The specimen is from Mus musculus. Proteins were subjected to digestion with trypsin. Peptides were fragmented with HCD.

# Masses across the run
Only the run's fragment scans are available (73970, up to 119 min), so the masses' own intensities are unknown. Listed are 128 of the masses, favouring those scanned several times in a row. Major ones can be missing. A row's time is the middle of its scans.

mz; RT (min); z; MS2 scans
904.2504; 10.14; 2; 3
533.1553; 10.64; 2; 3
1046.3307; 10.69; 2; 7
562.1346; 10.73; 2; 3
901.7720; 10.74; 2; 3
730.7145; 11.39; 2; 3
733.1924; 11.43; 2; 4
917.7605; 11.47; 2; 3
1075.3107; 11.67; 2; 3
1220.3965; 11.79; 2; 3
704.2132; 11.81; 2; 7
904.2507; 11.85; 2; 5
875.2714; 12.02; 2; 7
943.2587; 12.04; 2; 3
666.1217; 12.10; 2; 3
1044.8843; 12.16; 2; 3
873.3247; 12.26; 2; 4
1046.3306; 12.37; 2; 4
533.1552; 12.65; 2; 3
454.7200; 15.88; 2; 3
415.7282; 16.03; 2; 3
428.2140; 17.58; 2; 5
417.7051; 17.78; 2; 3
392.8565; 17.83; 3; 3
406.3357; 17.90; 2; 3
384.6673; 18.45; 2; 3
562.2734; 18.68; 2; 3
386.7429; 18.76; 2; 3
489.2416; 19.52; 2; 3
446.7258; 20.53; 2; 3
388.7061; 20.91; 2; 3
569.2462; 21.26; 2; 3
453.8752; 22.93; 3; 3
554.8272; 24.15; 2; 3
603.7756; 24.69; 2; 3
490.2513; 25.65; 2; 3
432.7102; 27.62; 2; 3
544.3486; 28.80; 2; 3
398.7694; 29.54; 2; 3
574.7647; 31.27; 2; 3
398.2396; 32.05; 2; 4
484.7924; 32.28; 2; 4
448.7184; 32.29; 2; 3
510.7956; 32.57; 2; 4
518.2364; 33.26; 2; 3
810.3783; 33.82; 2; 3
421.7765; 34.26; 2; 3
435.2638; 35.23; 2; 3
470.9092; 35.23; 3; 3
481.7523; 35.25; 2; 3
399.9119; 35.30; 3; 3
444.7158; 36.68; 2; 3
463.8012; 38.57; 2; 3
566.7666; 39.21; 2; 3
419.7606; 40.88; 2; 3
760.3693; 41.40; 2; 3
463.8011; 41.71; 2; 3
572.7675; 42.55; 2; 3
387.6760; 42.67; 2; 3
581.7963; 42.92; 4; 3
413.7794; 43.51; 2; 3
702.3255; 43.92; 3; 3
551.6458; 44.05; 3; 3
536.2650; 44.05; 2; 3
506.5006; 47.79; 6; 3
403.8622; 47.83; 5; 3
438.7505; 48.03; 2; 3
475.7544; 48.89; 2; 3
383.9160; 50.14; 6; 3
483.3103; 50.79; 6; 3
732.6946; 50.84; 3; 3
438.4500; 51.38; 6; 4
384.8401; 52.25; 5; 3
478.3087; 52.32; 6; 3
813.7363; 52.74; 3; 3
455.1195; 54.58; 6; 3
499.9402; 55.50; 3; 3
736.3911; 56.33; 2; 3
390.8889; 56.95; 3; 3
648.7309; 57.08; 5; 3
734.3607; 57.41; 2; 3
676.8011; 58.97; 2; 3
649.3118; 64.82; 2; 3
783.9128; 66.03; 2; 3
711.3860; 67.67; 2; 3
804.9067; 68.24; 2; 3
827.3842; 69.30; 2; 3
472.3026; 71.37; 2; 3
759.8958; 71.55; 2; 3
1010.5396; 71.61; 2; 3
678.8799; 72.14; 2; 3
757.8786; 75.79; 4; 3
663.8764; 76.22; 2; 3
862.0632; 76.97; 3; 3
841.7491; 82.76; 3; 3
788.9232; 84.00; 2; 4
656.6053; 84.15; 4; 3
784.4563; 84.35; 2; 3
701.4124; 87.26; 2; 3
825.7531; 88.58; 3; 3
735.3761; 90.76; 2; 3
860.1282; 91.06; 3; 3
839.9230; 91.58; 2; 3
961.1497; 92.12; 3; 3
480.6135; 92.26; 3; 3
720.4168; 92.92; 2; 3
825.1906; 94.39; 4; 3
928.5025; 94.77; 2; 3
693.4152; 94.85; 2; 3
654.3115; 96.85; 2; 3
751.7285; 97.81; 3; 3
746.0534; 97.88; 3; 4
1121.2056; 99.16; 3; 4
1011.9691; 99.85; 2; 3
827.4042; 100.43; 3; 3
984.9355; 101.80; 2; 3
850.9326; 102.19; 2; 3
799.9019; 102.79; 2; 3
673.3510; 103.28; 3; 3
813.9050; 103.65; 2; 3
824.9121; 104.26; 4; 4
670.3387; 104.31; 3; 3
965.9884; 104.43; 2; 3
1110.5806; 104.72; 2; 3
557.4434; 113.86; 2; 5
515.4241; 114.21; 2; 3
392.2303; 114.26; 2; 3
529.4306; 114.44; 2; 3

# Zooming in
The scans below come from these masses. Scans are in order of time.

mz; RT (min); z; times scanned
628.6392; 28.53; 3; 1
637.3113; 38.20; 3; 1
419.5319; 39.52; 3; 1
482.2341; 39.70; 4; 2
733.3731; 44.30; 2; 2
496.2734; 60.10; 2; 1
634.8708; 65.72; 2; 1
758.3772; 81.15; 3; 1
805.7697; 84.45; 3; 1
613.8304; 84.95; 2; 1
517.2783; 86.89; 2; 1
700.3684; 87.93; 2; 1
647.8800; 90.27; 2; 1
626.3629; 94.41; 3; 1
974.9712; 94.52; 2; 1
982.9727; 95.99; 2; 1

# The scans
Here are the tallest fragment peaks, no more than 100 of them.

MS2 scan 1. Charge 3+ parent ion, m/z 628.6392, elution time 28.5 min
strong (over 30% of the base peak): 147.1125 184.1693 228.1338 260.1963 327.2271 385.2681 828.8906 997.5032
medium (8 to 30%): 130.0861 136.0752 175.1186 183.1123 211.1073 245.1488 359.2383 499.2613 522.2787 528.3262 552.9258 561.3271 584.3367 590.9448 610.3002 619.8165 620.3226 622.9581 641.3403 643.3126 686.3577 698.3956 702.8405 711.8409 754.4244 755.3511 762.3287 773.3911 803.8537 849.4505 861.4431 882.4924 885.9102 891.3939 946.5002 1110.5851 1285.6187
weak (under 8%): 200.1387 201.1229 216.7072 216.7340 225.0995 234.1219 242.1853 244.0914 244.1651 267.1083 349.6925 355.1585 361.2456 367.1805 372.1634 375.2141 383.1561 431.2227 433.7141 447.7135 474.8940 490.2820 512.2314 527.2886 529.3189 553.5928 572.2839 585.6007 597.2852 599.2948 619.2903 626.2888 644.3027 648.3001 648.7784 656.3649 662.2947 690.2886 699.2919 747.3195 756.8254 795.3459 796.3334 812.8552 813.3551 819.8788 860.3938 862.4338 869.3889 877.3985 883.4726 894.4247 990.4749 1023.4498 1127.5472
Proposed sequence: LNFSHGTHEYHAETIK [almost certain]
Peaks accounted for: y1 +K = 147.1125, y2 +I = 260.1963, y3 +T = 361.2456, y4 +E = 490.2820, y5 +A = 561.3271, y6 +H = 698.3956, y6++ = 349.6925, y7 +Y = 861.4431, y7++ = 431.2227, y8 +E = 990.4749, y9 +H = 1127.5472, y11 +GT = 1285.6187, y11++ = 643.3126, y12++ +H = 711.8409, y13++ +S = 755.3511, y14++ +F = 828.8906, y14+++ = 552.9258, y15++ +N = 885.9102, y15+++ = 590.9448, b2 +LN = 228.1338, b5 +FSH = 599.2948, b8 +GTH = 894.4247, b8++ = 447.7135, b9 +E = 1023.4498, b9++ = 512.2314, b11++ +YH = 662.2947, b13++ +AE = 762.3287, b14++ +T = 812.8552, b15++ +I = 869.3889, y1-NH3 = 130.0861, y2-H2O = 242.1853, y12-H2O++ = 702.8405, y14-H2O++ = 819.8788, b2-NH3 = 211.1073, b8-NH3 = 877.3985, b14-H2O++ = 803.8537, b15-H2O++ = 860.3938, a2 = 200.1387, prec-NH3+++ = 622.9581, int. SH = 225.0995, int. HE = 267.1083, int. FSH = 372.1634, immonium Y = 136.0752, b14++ 13C = 813.3551

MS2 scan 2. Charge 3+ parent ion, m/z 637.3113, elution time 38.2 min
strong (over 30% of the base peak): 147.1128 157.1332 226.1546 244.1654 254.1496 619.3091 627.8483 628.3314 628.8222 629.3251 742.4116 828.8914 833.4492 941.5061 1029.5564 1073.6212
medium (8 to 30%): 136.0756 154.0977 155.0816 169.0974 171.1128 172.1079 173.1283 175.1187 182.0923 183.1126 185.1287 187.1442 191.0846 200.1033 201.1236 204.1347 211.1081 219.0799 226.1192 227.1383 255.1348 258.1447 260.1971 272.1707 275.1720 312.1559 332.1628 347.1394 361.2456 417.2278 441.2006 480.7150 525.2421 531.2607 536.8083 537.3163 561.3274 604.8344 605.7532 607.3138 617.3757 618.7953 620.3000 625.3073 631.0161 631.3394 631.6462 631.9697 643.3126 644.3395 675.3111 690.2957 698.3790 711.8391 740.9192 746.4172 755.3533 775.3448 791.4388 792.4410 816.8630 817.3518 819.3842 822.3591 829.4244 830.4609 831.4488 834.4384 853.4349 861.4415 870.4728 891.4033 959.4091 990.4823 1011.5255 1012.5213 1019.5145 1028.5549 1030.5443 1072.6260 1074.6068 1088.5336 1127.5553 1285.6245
Compared with scan 1, the neutral mass is about 26.02 Da heavier. The peaks in common include that scan's y7, y8, y9, y11, y11++, y12++, y13++ and y14++. Shifted by that mass, divided by the ion's charge: that scan's b2 to 254.1496, b5 to 625.3073, b9++ to 525.2421, b11++ to 675.3111, b13++ to 775.3448.
Proposed sequence: (+26.02)-LNFSHGTHEYHAETIK [more likely than not]
Peaks accounted for: y1 +K = 147.1128, y2 +I = 260.1971, y3 +T = 361.2456, y5 +AE = 561.3274, y6 +H = 698.3790, y7 +Y = 861.4415, y8 +E = 990.4823, y9 +H = 1127.5553, y11 +GT = 1285.6245, y11++ = 643.3126, y12++ +H = 711.8391, y13++ +S = 755.3533, y14++ +F = 828.8914, b2 +(+26.02)-LN = 254.1496, b5 +FSH = 625.3073, b9++ = 525.2421, b11++ +YH = 675.3111, b13++ +AE = 775.3448, b14-H2O++ = 816.8630, b14-NH3++ = 817.3518, a2 = 226.1546, prec-NH3+++ = 631.6462, immonium Y = 136.0756

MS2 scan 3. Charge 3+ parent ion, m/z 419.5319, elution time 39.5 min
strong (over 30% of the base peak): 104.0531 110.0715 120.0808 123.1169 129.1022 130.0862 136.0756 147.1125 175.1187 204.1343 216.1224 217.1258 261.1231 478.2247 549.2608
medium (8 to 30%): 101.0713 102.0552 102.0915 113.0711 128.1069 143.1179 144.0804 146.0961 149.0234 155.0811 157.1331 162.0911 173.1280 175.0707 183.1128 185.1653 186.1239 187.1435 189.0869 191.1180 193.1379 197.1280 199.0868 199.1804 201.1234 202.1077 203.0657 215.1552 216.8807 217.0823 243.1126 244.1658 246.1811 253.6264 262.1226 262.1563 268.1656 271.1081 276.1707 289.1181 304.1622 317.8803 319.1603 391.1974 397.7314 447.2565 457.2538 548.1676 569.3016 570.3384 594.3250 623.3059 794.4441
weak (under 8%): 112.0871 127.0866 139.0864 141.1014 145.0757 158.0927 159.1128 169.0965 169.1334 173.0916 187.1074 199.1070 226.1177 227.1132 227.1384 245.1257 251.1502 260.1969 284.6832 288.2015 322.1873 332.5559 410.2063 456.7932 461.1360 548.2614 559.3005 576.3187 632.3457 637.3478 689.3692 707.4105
Proposed sequence: MDSESLFKDGK [almost certain]
Peaks accounted for: y1 +K = 147.1125, y2 +G = 204.1343, y3 +D = 319.1603, y4 +K = 447.2565, y5 +F = 594.3250, y6 +L = 707.4105, y7 +S = 794.4441, y1-H2O = 129.1022, y1-NH3 = 130.0862, y2-H2O = 186.1239, y2-NH3 = 187.1074, y5-H2O = 576.3187, int. FKD = 391.1974, immonium E = 102.0552, immonium M = 104.0531, immonium F = 120.0808

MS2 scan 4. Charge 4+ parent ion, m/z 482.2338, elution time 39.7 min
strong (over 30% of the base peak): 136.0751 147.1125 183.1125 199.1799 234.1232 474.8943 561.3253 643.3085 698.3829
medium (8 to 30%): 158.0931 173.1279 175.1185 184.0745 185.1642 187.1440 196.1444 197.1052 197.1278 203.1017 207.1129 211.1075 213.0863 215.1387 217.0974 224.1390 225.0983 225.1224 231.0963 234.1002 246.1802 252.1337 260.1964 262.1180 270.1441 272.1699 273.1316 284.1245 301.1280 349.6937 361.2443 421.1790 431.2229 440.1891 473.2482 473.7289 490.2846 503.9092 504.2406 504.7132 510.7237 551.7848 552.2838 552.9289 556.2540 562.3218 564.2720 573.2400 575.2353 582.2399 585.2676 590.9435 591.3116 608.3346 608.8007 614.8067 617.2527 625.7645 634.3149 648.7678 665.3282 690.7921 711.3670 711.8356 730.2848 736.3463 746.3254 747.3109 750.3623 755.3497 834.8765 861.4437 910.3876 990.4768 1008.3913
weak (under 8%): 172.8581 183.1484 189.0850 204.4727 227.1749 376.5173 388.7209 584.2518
Against scan 1, the neutral mass is about 42.01 Da heavier. Recurring here: scan 1's y7, y7++, y8, y11++, y12++, y13++, y14+++ and y15+++. Shifted by that mass: scan 1's b2 to 270.1441.
Proposed sequence: (+42.01)-LNFSHGTHEYHAETIK [highly likely]
Peaks accounted for: y1 +K = 147.1125, y2 +I = 260.1964, y3 +T = 361.2443, y4 +E = 490.2846, y5 +A = 561.3253, y6 +H = 698.3829, y6++ = 349.6937, y7 +Y = 861.4437, y7++ = 431.2229, y8 +E = 990.4768, y9++ +H = 564.2720, y9+++ = 376.5173, y10++ +T = 614.8067, y11++ +G = 643.3085, y12++ +H = 711.8356, y12+++ = 474.8943, y13++ +S = 755.3497, y13+++ = 503.9092, y14+++ +F = 552.9289, y15+++ +N = 590.9435, b2 +(+42.01)-LN = 270.1441, b4 +FS = 504.2406, b14+++ = 556.2540, y11-H2O++ = 634.3149, b2-H2O = 252.1337, int. TI-CO = 187.1440, int. TI-H2O = 197.1278, int. ET-CO = 203.1017, int. ET-H2O = 213.0863, int. TI = 215.1387, int. SH = 225.0983, int. ET = 231.0963, int. NF-CO = 234.1232, int. NF = 262.1180, int. YH-CO = 273.1316, int. YH = 301.1280, immonium Y = 136.0751

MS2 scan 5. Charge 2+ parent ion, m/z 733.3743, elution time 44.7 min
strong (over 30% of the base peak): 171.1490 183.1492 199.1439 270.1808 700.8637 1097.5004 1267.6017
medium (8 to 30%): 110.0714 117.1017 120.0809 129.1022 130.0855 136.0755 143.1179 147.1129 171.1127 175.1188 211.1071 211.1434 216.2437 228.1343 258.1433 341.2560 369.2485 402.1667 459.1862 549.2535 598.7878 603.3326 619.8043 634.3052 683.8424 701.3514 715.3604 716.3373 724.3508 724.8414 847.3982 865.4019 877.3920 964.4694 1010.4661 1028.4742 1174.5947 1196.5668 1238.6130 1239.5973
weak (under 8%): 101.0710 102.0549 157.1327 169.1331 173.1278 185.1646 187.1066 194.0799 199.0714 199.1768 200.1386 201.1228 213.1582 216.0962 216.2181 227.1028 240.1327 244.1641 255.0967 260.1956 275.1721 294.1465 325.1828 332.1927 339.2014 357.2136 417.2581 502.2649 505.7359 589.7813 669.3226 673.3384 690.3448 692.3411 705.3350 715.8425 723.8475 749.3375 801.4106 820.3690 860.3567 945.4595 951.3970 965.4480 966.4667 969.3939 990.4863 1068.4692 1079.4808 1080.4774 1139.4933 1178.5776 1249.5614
Proposed sequence: VVAVSYDEWNRK [almost certain]
Peaks accounted for: y1 +K = 147.1129, y3 +NR = 417.2581, y4 +W = 603.3326, y6 +DE = 847.3982, y7 +Y = 1010.4661, y7++ = 505.7359, y8 +S = 1097.5004, y8++ = 549.2535, y9 +V = 1196.5668, y9++ = 598.7878, y10 +A = 1267.6017, y10++ = 634.3052, y11++ +V = 683.8424, b2 +VV = 199.1439, b3 +A = 270.1808, b4 +V = 369.2485, y1-H2O = 129.1022, y1-NH3 = 130.0855, y8-H2O = 1079.4808, y8-NH3 = 1080.4774, y9-H2O++ = 589.7813, a2 = 171.1490, a4 = 341.2560, int. VA-CO = 143.1179, int. VA = 171.1127, int. VS = 187.1066, int. AVS-H2O = 240.1327, int. AVS = 258.1433, int. VAVS = 357.2136, immonium E = 102.0549, immonium Y = 136.0755

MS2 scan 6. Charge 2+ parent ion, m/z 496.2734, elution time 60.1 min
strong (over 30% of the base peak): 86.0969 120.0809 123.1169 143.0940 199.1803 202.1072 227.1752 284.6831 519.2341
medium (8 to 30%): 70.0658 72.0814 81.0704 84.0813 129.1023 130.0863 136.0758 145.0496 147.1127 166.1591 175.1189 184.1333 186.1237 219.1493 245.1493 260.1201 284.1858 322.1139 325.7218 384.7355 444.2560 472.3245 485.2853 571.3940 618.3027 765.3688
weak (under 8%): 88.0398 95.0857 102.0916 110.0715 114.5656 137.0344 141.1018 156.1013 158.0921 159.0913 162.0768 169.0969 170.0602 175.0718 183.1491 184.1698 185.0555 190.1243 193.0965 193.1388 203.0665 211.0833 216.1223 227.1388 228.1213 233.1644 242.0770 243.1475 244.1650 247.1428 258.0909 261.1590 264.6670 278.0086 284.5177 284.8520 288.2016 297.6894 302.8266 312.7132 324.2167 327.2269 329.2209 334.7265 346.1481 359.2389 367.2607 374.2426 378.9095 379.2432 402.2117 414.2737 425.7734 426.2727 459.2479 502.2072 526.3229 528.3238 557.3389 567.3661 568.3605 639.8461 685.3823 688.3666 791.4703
Proposed sequence: LLFVPC(+57.02)SR [highly likely]
Peaks accounted for: y1 +R = 175.1189, y4 +PC(+57.02)S = 519.2341, y4++ = 260.1201, y5 +V = 618.3027, y6 +F = 765.3688, b2 +LL = 227.1752, b3 +F = 374.2426, y1-NH3 = 158.0921, y4-NH3 = 502.2072, a2 = 199.1803, immonium P = 70.0658, immonium V = 72.0814, immonium L/I = 86.0969, immonium F = 120.0809

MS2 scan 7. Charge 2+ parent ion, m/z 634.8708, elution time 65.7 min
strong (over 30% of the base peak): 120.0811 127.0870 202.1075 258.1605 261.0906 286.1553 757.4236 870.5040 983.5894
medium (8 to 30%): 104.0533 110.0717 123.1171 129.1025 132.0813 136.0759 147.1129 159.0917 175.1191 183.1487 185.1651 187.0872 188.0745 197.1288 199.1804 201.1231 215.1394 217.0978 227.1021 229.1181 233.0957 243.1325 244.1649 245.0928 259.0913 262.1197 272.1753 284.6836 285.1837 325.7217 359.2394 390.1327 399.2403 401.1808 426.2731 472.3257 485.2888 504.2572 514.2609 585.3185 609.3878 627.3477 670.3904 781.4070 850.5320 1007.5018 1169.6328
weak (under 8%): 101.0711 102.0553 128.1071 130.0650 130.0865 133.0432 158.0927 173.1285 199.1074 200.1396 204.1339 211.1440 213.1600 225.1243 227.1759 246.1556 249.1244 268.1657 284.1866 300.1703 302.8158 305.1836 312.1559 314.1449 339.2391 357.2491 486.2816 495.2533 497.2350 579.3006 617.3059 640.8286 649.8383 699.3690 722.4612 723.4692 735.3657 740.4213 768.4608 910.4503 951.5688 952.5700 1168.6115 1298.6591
Proposed sequence: VWIISGQQLPK [almost certain]
Peaks accounted for: y1 +K = 147.1129, y2 +P = 244.1649, y3 +L = 357.2491, y6 +GQQ = 670.3904, y7 +S = 757.4236, y8 +I = 870.5040, y9 +I = 983.5894, b2 +VW = 286.1553, b3 +I = 399.2403, y1-H2O = 129.1025, y1-NH3 = 130.0865, y3-H2O = 339.2391, a2 = 258.1605, int. GQQ = 314.1449, int. SGQQ = 401.1808, immonium Q = 101.0711, immonium W = 159.0917
Likely co-fragmented peptide: MEEIVEGC(+57.02)TGALHILAR [z=3] - y1 = 175.1191, y2 = 246.1556, b2 = 261.0906, y3 = 359.2394, b3 = 390.1327, y4 = 472.3257, y5 = 609.3878, y8 = 850.5320, y9 = 951.5688

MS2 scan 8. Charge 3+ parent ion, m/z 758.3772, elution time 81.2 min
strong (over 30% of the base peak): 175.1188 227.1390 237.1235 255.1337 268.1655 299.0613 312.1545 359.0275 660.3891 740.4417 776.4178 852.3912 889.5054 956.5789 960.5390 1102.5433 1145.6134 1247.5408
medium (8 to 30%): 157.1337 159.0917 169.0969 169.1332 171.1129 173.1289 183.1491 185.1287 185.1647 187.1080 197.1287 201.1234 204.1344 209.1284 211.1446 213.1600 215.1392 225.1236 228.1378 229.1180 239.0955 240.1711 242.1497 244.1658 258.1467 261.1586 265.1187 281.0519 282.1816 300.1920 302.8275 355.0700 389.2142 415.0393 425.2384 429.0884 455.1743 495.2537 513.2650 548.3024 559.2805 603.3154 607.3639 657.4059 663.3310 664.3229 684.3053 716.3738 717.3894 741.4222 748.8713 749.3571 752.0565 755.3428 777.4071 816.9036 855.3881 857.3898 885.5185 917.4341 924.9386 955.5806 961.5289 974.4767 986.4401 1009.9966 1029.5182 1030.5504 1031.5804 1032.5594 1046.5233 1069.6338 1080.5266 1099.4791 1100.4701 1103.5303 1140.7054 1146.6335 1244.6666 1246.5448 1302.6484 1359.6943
Proposed sequence: KENVVFFQQGMLPAMSFDGK [highly likely]
Peaks accounted for: y2 +GK = 204.1344, y6 = 684.3053, y7 +A = 755.3428, y8 +P = 852.3912, b2 +KE = 258.1467, b6 = 717.3894, y2-NH3 = 187.1080

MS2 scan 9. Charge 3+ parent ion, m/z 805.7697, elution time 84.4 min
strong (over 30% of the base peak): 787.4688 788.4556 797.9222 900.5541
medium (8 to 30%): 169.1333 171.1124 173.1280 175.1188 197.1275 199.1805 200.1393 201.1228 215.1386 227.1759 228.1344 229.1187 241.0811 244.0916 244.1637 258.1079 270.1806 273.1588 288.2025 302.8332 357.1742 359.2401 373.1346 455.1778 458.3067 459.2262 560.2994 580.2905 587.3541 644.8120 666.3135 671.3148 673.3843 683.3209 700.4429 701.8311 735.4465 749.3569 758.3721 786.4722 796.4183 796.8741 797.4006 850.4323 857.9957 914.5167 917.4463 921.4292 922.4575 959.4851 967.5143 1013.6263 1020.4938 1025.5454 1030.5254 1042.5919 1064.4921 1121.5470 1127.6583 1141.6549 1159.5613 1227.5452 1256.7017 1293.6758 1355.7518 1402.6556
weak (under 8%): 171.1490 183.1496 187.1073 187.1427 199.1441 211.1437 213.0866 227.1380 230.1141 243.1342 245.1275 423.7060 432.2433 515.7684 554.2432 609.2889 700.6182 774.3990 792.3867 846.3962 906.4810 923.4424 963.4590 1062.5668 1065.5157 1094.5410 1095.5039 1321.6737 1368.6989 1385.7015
Proposed sequence: APGPVHTQEIEENLLSLEVAIR [almost certain]
Peaks accounted for: y1 +R = 175.1188, y2 +I = 288.2025, y3 +A = 359.2401, y4 +V = 458.3067, y5 +E = 587.3541, y6 +L = 700.4429, y7 +S = 787.4688, y8 +L = 900.5541, y9 +L = 1013.6263, y11 +EN = 1256.7017, b9 = 917.4463, b9++ = 459.2262, b10 +I = 1030.5254, b10++ = 515.7684, b11 +E = 1159.5613, b11++ = 580.2905, b12++ +E = 644.8120, b13 +N = 1402.6556, b13++ = 701.8311, b14++ +L = 758.3721, int. ENL = 357.1742, int. EEN = 373.1346

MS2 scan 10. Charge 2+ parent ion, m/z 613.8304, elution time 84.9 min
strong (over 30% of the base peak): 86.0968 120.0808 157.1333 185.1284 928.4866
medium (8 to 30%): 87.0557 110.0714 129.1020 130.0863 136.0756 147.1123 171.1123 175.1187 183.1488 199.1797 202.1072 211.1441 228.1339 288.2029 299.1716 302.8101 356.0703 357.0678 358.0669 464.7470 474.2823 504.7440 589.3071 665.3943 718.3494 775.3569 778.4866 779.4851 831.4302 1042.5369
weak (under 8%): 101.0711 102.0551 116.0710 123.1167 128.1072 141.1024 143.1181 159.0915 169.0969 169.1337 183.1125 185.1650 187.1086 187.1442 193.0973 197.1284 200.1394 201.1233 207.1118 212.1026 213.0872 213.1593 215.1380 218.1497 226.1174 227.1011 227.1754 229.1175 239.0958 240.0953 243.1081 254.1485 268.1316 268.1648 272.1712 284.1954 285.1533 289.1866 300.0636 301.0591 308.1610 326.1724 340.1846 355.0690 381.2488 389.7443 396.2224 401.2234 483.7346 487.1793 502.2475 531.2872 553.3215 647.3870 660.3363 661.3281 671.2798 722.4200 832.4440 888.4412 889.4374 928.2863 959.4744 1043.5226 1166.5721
Proposed sequence: ALNPLEDWLR [almost certain]
Peaks accounted for: y1 +R = 175.1187, y2 +L = 288.2029, y3 +W = 474.2823, y4 +D = 589.3071, y5 +E = 718.3494, y6 +L = 831.4302, y7 +P = 928.4866, y7++ = 464.7470, y8 +N = 1042.5369, b2 +AL = 185.1284, b3 +N = 299.1716, b4 +P = 396.2224, a2 = 157.1333, int. PL-CO = 183.1488, int. LN-CO = 200.1394, int. PL = 211.1441, int. NP = 212.1026, int. LN = 228.1339, int. PLE = 340.1846, immonium L/I = 86.0968, immonium N = 87.0557, immonium E = 102.0551, immonium W = 159.0915

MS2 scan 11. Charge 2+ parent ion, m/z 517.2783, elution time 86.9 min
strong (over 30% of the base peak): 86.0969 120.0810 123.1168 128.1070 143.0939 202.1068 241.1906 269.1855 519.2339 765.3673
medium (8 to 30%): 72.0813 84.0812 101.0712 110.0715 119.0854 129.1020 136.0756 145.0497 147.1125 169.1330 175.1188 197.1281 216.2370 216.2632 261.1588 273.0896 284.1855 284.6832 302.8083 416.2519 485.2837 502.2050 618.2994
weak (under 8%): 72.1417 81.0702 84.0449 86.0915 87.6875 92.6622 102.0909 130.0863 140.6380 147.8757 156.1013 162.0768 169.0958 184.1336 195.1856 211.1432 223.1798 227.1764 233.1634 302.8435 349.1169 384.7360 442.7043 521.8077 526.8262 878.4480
Relative to scan 6, this peptide measures about 42.01 Da heavier. Recurring here: that scan's y1, y4, y5 and y6. Shifted by that mass: scan 6's b2 to 269.1855, b3 to 416.2519.
Proposed sequence: (+42.01)-LLFVPC(+57.02)SR [highly likely]
Peaks accounted for: y1 +R = 175.1188, y4 +PC(+57.02)S = 519.2339, y5 +V = 618.2994, y6 +F = 765.3673, y7 +L = 878.4480, b1 +(+42.01)-L = 156.1013, b2 +L = 269.1855, b3 +F = 416.2519, y4-NH3 = 502.2050, a1 = 128.1070, a2 = 241.1906, int. VP-CO = 169.1330, int. VP = 197.1281, int. LF-CO = 233.1634, int. LF = 261.1588, immonium V = 72.0813, immonium L/I = 86.0969, immonium F = 120.0810

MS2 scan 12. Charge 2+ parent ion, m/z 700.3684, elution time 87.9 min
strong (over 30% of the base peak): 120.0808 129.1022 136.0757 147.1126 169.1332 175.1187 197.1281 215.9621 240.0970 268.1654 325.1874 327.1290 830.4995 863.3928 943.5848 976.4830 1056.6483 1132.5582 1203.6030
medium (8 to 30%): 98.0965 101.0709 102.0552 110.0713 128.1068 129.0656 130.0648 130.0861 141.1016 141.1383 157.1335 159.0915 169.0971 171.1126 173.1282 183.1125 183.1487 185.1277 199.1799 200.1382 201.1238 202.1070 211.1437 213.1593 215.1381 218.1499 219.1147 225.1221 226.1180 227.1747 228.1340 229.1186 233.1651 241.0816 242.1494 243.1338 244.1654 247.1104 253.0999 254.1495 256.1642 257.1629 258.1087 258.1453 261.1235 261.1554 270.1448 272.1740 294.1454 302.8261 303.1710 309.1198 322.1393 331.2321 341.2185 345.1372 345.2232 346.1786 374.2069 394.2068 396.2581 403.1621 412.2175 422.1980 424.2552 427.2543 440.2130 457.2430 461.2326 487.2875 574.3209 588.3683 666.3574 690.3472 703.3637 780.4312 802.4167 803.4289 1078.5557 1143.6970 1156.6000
Proposed sequence: (+26.02)-VAAGVLC(+57.02)ELAQDK [highly likely]
Peaks accounted for: y1 +K = 147.1126, y4 +AQD = 461.2326, y5 +L = 574.3209, y6 +E = 703.3637, y7 +C(+57.02) = 863.3928, y8 +L = 976.4830, y10 +GV = 1132.5582, y11 +A = 1203.6030, b2 +(+26.02)-VA = 197.1281, b3 +A = 268.1654, b4 +G = 325.1874, b5 +V = 424.2552, y1-H2O = 129.1022, y1-NH3 = 130.0861, a1 = 98.0965, a2 = 169.1332, a5 = 396.2581, int. AGV = 228.1340, int. AGVL = 341.2185, int. LC(+57.02)E = 403.1621, immonium Q = 101.0709, immonium E = 102.0552

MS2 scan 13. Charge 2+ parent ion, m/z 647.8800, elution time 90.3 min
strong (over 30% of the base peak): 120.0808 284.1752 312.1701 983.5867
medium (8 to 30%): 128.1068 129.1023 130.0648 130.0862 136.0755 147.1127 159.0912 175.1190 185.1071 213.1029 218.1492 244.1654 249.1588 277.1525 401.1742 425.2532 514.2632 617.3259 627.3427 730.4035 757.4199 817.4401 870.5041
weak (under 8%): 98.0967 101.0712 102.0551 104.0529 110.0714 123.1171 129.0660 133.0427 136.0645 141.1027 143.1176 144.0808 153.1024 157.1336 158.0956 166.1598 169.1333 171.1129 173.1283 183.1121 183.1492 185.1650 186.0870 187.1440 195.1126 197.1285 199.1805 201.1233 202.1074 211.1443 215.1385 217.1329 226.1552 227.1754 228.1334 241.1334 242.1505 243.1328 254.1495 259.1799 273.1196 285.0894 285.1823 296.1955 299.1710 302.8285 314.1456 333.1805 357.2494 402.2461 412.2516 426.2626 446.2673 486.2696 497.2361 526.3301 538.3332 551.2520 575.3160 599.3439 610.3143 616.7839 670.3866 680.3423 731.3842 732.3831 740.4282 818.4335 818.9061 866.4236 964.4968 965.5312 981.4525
Compared with scan 7, the neutral mass is about 26.02 Da heavier. Shared peaks include that scan's y1, y2, y3, y6, y7, y8 and y9. Moved by the same mass: that scan's b2 to 312.1701, b3 to 425.2532.
Proposed sequence: (+26.02)-VWIISGQQLPK [highly likely]
Peaks accounted for: y1 +K = 147.1127, y2 +P = 244.1654, y3 +L = 357.2494, y6 +GQQ = 670.3866, y7 +S = 757.4199, y8 +I = 870.5041, y9 +I = 983.5867, b2 +(+26.02)-VW = 312.1701, b3 +I = 425.2532, b4 +I = 538.3332, y1-H2O = 129.1023, y1-NH3 = 130.0862, y2-H2O = 226.1552, a1 = 98.0967, a2 = 284.1752, int. SGQ = 273.1196, int. GQQ = 314.1456, int. SGQQ = 401.1742, immonium Q = 101.0712, immonium W = 159.0912

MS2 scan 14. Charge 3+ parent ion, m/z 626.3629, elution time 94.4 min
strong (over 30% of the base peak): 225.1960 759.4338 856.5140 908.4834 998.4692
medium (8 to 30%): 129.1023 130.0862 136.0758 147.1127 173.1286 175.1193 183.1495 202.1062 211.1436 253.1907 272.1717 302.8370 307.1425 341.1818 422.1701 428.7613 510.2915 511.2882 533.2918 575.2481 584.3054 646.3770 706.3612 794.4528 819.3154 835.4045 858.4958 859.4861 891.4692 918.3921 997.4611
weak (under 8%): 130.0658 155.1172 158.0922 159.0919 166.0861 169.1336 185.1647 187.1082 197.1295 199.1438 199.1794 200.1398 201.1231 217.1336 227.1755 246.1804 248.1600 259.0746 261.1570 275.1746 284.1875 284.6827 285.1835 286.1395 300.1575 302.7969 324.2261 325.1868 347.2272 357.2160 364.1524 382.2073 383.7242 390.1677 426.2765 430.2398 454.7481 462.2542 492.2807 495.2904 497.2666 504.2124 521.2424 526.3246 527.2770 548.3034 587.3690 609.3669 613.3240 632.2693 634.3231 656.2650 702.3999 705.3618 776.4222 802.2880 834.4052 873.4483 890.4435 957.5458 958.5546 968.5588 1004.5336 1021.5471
Proposed sequence: no peptide assigned

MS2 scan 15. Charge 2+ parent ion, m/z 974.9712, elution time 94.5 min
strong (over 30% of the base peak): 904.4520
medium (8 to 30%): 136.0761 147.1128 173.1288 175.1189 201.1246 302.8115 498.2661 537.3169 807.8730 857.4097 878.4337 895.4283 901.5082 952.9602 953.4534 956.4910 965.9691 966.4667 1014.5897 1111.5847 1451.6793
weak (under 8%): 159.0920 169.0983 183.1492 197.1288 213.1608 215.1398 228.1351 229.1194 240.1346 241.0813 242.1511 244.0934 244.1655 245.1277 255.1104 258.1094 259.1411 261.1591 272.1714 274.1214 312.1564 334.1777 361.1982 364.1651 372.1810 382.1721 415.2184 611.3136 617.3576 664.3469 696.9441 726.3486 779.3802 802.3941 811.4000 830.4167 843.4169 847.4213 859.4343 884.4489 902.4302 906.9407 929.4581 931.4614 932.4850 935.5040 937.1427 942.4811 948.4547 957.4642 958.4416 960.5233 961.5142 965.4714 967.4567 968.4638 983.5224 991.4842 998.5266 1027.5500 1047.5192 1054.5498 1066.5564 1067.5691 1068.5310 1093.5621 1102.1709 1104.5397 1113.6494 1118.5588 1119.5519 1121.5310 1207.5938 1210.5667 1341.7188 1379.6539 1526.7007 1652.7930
Proposed sequence: no peptide assigned

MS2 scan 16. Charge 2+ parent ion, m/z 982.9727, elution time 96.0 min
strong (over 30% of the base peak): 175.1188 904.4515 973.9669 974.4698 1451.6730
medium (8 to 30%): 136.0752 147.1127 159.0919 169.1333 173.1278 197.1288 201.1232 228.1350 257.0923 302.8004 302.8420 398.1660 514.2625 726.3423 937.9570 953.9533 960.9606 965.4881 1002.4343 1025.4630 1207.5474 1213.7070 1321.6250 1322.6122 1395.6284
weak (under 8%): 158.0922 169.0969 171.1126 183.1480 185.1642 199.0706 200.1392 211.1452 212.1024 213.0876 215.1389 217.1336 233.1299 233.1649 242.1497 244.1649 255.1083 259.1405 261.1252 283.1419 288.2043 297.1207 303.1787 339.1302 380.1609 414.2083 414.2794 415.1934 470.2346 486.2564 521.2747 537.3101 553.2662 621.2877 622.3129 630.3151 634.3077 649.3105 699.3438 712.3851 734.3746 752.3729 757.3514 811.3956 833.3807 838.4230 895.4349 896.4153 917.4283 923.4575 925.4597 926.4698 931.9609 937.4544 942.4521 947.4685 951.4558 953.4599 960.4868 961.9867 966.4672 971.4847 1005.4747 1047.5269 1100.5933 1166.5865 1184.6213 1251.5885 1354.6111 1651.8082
Proposed sequence: (+42.01)-DRTVPFC(+57.02)STFAAFFTR [more likely than not]
Peaks accounted for: y1 +R = 175.1188, y6 = 712.3851, y8 +TF = 960.4868, y9 +S = 1047.5269, y10 +C(+57.02) = 1207.5474, y11 +F = 1354.6111, y12 +P = 1451.6730, y12++ = 726.3423, y14 +TV = 1651.8082, y15++ +R = 904.4515, b3 +(+42.01)-DRT = 415.1934, b4 +V = 514.2625, b12 = 1395.6284, y1-NH3 = 158.0922, y2-NH3 = 259.1405, y15-H2O++ = 895.4349, b2-NH3 = 297.1207, b3-NH3 = 398.1660, prec-H2O++ = 973.9669, prec-NH3++ = 974.4698

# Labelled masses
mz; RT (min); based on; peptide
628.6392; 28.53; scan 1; LNFSHGTHEYHAETIK
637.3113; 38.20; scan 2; (+26.02)-LNFSHGTHEYHAETIK (uncertain)
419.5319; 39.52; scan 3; MDSESLFKDGK
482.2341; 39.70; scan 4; (+42.01)-LNFSHGTHEYHAETIK
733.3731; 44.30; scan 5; VVAVSYDEWNRK
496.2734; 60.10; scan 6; LLFVPC(+57.02)SR
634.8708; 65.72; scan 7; VWIISGQQLPK
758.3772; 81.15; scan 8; KENVVFFQQGMLPAMSFDGK
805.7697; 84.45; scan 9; APGPVHTQEIEENLLSLEVAIR
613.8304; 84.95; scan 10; ALNPLEDWLR
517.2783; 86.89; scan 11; (+42.01)-LLFVPC(+57.02)SR
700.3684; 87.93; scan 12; (+26.02)-VAAGVLC(+57.02)ELAQDK
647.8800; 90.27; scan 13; (+26.02)-VWIISGQQLPK
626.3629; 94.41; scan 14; not assigned
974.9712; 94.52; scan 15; not assigned
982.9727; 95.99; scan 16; (+42.01)-DRTVPFC(+57.02)STFAAFFTR (uncertain)